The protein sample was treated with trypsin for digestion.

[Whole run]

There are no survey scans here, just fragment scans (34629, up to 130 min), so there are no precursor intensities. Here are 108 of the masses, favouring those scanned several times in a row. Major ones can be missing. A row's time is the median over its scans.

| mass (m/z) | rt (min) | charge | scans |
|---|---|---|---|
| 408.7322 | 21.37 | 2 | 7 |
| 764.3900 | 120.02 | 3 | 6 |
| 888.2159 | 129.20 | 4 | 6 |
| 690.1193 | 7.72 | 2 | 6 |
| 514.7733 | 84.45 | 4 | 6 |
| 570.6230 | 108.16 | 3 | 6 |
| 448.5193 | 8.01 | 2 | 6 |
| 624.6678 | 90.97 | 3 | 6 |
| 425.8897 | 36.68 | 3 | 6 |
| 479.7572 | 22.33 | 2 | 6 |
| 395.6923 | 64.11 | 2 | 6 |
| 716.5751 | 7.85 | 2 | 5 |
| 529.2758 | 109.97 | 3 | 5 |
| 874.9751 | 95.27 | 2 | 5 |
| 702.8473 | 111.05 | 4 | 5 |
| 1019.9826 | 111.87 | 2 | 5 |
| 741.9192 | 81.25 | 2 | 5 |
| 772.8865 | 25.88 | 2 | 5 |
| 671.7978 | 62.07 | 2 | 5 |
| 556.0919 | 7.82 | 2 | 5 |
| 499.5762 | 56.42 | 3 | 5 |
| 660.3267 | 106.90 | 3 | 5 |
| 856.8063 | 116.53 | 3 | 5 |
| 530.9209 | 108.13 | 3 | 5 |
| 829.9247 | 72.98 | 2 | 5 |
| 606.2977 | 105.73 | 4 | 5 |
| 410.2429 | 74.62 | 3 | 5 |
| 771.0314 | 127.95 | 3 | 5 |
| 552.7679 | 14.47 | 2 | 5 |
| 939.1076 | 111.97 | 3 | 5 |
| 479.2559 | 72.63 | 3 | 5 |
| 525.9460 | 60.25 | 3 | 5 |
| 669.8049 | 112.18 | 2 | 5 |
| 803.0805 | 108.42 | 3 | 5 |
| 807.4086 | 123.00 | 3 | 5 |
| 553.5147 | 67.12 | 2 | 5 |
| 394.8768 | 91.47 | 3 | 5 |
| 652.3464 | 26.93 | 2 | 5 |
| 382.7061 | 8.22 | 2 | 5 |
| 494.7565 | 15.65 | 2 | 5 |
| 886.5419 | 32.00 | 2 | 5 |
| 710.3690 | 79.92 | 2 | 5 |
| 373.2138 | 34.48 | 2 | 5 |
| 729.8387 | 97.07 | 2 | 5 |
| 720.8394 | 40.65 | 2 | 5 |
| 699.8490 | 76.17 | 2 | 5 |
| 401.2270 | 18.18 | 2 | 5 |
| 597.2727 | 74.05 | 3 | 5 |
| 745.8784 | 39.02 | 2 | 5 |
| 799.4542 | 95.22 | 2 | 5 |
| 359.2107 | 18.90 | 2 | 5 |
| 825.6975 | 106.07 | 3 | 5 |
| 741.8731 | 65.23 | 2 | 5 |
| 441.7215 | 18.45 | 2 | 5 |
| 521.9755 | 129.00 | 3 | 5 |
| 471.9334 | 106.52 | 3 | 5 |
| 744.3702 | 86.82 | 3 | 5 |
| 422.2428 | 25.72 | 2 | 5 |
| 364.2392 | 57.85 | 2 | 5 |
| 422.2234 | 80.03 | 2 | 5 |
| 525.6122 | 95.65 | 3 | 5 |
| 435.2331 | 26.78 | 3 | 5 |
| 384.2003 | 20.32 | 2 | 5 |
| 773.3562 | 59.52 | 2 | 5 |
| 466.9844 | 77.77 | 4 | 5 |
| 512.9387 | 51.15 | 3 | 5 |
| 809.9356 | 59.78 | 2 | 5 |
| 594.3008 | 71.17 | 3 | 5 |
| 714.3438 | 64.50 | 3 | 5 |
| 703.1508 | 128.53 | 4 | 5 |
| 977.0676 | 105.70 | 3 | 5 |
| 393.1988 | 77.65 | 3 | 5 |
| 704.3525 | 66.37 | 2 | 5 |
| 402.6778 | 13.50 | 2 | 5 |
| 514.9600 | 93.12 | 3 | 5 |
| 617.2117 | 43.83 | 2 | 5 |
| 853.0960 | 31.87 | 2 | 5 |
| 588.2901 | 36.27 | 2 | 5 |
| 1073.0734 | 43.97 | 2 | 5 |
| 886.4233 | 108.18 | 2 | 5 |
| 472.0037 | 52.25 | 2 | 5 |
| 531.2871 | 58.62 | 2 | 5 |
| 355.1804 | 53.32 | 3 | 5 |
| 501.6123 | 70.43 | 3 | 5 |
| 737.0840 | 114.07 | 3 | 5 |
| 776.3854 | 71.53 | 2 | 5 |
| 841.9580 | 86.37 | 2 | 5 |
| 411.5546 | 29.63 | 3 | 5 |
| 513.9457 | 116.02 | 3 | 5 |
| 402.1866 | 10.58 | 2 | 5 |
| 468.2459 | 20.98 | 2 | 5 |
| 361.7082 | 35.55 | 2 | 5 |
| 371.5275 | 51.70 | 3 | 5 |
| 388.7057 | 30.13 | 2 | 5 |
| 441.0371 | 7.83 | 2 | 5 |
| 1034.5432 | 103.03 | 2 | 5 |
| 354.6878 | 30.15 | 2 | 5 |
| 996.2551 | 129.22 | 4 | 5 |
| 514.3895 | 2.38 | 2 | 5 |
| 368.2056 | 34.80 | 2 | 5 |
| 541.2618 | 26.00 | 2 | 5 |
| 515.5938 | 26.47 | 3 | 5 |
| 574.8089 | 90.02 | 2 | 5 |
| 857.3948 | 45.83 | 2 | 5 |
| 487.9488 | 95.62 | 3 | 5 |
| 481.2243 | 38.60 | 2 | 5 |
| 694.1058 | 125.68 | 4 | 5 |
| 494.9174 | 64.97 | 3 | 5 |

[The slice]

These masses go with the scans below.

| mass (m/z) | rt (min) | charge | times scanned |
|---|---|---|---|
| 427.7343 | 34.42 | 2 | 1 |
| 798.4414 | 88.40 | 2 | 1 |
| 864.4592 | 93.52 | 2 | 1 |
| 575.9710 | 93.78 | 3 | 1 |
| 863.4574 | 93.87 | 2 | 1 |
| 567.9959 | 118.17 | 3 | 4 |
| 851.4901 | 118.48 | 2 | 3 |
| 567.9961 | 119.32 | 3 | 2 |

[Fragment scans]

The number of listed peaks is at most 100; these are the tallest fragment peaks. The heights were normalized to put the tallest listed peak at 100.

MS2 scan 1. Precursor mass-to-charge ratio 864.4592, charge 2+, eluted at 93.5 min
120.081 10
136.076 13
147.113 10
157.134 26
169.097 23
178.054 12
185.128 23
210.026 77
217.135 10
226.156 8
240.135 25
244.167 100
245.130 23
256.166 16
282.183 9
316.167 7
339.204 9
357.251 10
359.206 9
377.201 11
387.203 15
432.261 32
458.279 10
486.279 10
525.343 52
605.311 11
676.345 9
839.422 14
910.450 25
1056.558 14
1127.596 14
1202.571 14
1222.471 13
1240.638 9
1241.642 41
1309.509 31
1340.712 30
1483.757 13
Ion assignments:
ion	m/z
imm. F	120.08
y(1)	147.11
a(2)	217.14
y(2)-H2O	226.16
internal-PAA	240.14
y(2)	244.17
b(2)	245.13
internal-PAL	282.18
b(3)	316.17
internal-PAAV	339.20
y(3)	357.25
b(4)	387.20
a(5)	458.28
b(5)	486.28
y(5)	525.34
y(12)	1240.64
y(12) 13C	1241.64
Ranked matches:
1. FPAAVNAAC(+57.02)GIEPALPK with an M+2 precursor 0.95

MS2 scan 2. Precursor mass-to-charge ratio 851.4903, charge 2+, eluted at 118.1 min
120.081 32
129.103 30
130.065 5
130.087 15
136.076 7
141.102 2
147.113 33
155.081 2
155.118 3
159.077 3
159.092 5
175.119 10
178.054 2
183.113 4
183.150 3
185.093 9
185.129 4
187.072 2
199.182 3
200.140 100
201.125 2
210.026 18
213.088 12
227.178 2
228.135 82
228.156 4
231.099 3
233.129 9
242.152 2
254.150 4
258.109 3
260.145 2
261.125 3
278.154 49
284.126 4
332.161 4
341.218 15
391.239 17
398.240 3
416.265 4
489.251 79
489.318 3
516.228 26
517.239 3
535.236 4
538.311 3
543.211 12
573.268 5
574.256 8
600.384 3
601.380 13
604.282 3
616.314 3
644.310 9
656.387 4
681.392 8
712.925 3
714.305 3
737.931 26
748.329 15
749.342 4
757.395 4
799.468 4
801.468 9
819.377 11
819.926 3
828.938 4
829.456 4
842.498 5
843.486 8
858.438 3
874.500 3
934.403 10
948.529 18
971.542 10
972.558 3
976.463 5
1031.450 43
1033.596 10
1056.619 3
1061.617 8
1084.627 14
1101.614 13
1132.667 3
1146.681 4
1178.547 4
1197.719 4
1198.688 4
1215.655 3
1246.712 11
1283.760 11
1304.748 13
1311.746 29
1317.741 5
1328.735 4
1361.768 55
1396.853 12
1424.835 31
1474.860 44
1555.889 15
Ion assignments:
ion	m/z
imm. F	120.08
y(1)-H2O	129.10
y(1)-NH3	130.09
y(1)	147.11
internal-GT	159.08
internal-IL-CO	199.18
a(2)	200.14
internal-IL	227.18
b(2)	228.14
y(2)-H2O	260.15
y(2)-NH3	261.13
y(2)	278.15
b(3)	341.22
y(3)	391.24
b(4)	398.24
b(6)-H2O	538.31
y(5)	601.38
b(12)++	656.39
y(12)++	681.39
b(13)++	712.93
y(13)++	737.93
p-H2O++	842.50
b(9)	972.56
y(8)	1033.60
b(10)	1101.61
y(9)	1146.68
b(11)	1198.69
a(12)	1283.76
y(11)	1304.75
b(12)	1311.75
y(12)	1361.77
b(13)	1424.84
y(13)	1474.86
b(14)	1555.89
Ranked matches:
1. NILGGTIFREPIIMK 0.99

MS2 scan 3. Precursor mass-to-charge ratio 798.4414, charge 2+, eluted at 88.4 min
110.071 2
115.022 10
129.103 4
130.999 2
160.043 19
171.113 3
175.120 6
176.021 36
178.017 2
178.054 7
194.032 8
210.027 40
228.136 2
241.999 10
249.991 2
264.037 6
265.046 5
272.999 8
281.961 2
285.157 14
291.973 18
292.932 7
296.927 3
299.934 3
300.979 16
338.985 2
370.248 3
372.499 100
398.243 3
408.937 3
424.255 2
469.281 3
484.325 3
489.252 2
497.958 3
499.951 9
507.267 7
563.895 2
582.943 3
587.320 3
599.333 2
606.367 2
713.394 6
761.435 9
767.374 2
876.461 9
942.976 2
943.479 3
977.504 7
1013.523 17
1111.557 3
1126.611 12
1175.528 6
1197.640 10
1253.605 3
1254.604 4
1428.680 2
Ion assignments: none made
Ranked matches: no confident match
Several fragments fit a peptide of similar m/z: AVNIALHDGGYPLVR, 2+, precursor 797.94. Ions: b(2) 171.11, y(1) 175.12, b(3) 285.16, b(4) 398.24, y(4) 484.33, y(7) 761.44, y(8) 876.46, b(11) 1111.56, y(11) 1197.64

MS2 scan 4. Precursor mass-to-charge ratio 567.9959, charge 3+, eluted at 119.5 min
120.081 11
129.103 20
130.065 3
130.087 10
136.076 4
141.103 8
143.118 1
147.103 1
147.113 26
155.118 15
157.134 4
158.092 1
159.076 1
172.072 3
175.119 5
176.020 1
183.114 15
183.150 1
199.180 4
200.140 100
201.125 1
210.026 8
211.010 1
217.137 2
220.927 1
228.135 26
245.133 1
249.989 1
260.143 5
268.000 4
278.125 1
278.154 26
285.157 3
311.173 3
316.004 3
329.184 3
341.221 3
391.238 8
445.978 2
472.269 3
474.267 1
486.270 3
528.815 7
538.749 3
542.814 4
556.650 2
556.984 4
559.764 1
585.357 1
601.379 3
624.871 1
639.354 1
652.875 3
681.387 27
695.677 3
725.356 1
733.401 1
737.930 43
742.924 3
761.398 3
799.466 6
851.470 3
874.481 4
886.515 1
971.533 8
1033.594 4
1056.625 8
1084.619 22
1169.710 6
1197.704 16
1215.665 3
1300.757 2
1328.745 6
The same neutral mass as scan 2, in a different charge state. The peaks in common include scan 2's b(3), y(1), y(2), y(3), y(5), y(8), y(12)++ and y(13)++.
Ion assignments:
ion	m/z
imm. F	120.08
y(1)-H2O	129.10
y(1)-NH3	130.09
y(1)	147.11
internal-GT	159.08
a(2)	200.14
internal-IM-CO	217.14
b(2)	228.14
internal-IM	245.13
y(2)-H2O	260.14
y(2)	278.15
internal-LGGT	329.18
b(3)	341.22
y(3)	391.24
y(5)	601.38
y(11)++	652.88
y(12)++	681.39
y(13)++	737.93
y(7)	886.52
y(8)	1033.59
Ranked matches:
1. NILGGTIFREPIIMK 0.99

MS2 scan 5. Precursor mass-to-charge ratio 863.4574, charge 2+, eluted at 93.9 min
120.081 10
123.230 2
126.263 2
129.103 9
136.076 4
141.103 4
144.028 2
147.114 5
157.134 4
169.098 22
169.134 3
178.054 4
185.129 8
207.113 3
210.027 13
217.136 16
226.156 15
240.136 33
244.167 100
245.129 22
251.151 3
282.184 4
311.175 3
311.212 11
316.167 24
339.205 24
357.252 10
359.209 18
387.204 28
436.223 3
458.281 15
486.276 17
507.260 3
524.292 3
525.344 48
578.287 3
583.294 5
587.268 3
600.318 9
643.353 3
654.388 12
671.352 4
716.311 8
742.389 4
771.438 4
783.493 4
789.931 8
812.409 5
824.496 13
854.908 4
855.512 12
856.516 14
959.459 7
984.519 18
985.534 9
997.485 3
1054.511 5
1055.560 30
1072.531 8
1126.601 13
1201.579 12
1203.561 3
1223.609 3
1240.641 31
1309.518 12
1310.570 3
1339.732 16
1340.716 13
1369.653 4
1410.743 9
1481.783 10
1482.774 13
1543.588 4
Ion assignments:
ion	m/z
imm. F	120.08
y(1)-H2O	129.10
internal-PA-CO	141.10
y(1)	147.11
internal-AL-CO	157.13
internal-PA	169.10
internal-AL	185.13
a(2)	217.14
y(2)-H2O	226.16
internal-PAA	240.14
y(2)	244.17
b(2)	245.13
internal-PAL	282.18
b(3)	316.17
internal-PAAV	339.21
y(3)	357.25
a(4)	359.21
b(4)	387.20
a(5)	458.28
b(5)	486.28
y(5)	525.34
b(6)-NH3	583.29
b(6)	600.32
y(6)	654.39
b(7)	671.35
b(8)	742.39
y(16)++	789.93
y(8)	824.50
b(10)	959.46
y(9)	984.52
b(11)-H2O	1054.51
y(10)	1055.56
b(11)	1072.53
y(11)	1126.60
b(12)	1201.58
y(12)-NH3	1223.61
y(12)	1240.64
y(13)	1339.73
b(14)	1369.65
y(14)	1410.74
y(15)	1481.78
b(15)	1482.77
Ranked matches:
1. FPAAVNAAC(+57.02)GIEPALPK 0.99

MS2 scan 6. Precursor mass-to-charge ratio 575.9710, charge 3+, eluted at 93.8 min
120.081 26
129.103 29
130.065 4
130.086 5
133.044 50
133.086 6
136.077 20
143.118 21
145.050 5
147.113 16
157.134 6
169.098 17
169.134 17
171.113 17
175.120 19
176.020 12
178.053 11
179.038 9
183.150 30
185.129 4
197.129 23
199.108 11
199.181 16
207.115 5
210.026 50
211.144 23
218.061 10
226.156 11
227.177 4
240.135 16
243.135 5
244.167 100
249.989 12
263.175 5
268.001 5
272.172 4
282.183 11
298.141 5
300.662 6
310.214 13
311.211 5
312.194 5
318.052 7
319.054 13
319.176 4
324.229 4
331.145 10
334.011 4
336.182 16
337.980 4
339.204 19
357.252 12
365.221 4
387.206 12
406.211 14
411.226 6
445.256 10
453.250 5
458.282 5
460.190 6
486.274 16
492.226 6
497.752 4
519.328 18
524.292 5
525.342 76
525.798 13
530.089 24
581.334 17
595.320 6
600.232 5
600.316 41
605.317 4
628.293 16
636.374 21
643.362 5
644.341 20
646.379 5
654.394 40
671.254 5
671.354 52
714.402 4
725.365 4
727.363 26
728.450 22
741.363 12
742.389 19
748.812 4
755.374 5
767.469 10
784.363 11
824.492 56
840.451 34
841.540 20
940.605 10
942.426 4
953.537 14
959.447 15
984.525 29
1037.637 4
Same neutral mass as scan 5, in a different charge state and at about the same time. Recurring here: scan 5's b(8), b(10), y(1), y(2), y(3), y(5), y(8) and y(9).
Ion assignments:
ion	m/z
imm. F	120.08
y(1)-H2O	129.10
y(1)-NH3	130.09
imm. C(cam)	133.04
y(1)	147.11
y(2)-H2O	226.16
internal-PAA	240.14
y(2)	244.17
y(5)++	263.18
internal-PAL	282.18
internal-EPA	298.14
internal-C(+57.02)GI	331.15
internal-PAAV	339.20
y(3)	357.25
b(4)	387.21
internal-IEPA	411.23
internal-PAAVN	453.25
a(5)	458.28
internal-C(+57.02)GIE	460.19
b(5)	486.27
y(5)	525.34
b(6)	600.32
y(6)-H2O	636.37
a(7)	643.36
b(7)	671.35
a(8)	714.40
b(8)-NH3	725.37
b(8)	742.39
y(7)	767.47
y(8)	824.49
b(10)-NH3	942.43
b(10)	959.45
y(9)	984.53
Ranked matches:
1. FPAAVNAAC(+57.02)GIEPALPK 0.98

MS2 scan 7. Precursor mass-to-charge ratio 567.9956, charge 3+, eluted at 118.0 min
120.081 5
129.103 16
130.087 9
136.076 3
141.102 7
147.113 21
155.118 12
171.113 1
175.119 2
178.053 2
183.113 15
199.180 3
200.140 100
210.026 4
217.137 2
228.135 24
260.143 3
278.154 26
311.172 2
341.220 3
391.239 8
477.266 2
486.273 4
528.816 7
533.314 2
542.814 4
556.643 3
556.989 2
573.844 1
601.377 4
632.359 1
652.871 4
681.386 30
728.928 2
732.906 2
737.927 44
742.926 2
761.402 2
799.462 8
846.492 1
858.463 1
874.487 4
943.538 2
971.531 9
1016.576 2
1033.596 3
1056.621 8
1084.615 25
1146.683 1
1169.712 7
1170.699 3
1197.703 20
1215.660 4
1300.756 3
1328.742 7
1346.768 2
Same precursor as scan 4, but 2 min earlier. The peaks in common include scan 4's y(1), y(2), y(3), y(5), y(8), y(11)++, y(12)++ and y(13)++.
Ion assignments:
ion	m/z
imm. F	120.08
y(1)-H2O	129.10
y(1)-NH3	130.09
y(1)	147.11
internal-LG	171.11
a(2)	200.14
b(2)	228.14
y(2)-H2O	260.14
y(2)	278.15
b(3)	341.22
y(3)	391.24
y(9)++	573.84
y(5)	601.38
y(11)++	652.87
y(12)++	681.39
y(13)-H2O++	728.93
y(13)++	737.93
y(8)	1033.60
y(9)	1146.68
Ranked matches:
1. NILGGTIFREPIIMK 0.99

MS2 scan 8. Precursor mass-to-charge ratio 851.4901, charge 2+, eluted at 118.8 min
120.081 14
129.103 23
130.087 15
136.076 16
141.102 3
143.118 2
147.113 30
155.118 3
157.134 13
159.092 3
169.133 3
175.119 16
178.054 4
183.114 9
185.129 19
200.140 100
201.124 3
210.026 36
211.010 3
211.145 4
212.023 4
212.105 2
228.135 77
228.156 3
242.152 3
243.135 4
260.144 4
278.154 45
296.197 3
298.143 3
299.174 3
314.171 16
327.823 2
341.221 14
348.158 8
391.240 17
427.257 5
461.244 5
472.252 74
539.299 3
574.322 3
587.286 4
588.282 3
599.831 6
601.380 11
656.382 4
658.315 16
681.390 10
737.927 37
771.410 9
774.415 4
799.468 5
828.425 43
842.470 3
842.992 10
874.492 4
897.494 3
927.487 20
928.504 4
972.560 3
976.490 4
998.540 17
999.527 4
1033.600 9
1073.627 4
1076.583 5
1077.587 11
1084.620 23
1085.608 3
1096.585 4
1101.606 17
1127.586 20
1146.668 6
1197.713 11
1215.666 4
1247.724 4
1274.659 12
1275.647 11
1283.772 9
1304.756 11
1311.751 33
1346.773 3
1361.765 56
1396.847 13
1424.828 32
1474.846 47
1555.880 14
Same neutral mass as scan 4, in a different charge state. The peaks in common include scan 4's b(3), y(1), y(2), y(3), y(5), y(8), y(12)++ and y(13)++.
Ion assignments:
ion	m/z
imm. F	120.08
y(1)-H2O	129.10
y(1)-NH3	130.09
y(1)	147.11
a(2)	200.14
internal-PI	211.15
b(2)	228.14
y(2)-H2O	260.14
y(2)	278.15
b(3)	341.22
y(3)	391.24
b(11)++	599.83
y(5)	601.38
b(12)++	656.38
y(12)++	681.39
y(13)++	737.93
p-H2O++	842.47
p-NH3++	842.99
b(9)	972.56
y(8)	1033.60
b(10)	1101.61
y(9)	1146.67
y(10)	1247.72
y(11)	1304.76
b(12)	1311.75
y(12)	1361.77
b(13)	1424.83
y(13)	1474.85
b(14)	1555.88
Ranked matches:
1. NILGGTIFREPIIMK 0.99

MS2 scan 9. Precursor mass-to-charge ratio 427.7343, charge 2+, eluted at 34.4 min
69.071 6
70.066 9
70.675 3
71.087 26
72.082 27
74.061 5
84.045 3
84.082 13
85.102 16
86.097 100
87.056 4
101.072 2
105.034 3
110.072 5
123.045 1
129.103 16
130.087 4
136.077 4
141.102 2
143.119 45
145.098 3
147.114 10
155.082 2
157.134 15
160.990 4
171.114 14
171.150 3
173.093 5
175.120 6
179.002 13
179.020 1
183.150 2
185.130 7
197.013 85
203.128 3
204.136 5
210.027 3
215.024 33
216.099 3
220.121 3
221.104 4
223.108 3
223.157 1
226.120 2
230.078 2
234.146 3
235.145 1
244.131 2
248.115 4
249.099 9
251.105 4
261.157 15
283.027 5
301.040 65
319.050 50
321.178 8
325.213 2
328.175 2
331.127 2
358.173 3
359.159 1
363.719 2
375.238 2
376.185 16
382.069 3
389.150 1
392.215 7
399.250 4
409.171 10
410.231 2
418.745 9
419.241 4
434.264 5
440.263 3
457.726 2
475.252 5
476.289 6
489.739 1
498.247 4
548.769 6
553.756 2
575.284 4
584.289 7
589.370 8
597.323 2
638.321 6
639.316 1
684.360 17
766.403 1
Ion assignments:
ion	m/z
imm. V	72.08
imm. K-NH3	84.08
imm. L/I	86.10
y(1)-H2O	129.10
y(1)-NH3	130.09
imm. Y	136.08
a(2)	143.12
y(1)	147.11
b(2)	171.11
y(2)	234.15
y(3)	321.18
y(7)++	392.22
y(4)	434.26
y(5)	597.32
y(6)	684.36
y(7)-NH3	766.40
Ranked matches:
1. AVSYLSSK 0.99
Likely interfering peptide: IATNDKYVDGGK, 3+, precursor 427.55. Ions: b(2) 185.13, y(2) 204.14, y(3) 261.16, y(4) 376.19, y(5) 475.25, y(6) 638.32

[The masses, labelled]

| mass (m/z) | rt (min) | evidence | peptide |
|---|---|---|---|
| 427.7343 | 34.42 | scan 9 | AVSYLSSK |
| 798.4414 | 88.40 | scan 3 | not assigned |
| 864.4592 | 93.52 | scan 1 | FPAAVNAAC(+57.02)GIEPALPK with an M+2 precursor |
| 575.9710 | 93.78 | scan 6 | FPAAVNAAC(+57.02)GIEPALPK |
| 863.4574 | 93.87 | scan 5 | FPAAVNAAC(+57.02)GIEPALPK |
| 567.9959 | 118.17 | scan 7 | NILGGTIFREPIIMK |
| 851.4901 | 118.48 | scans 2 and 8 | NILGGTIFREPIIMK |
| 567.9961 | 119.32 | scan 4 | NILGGTIFREPIIMK |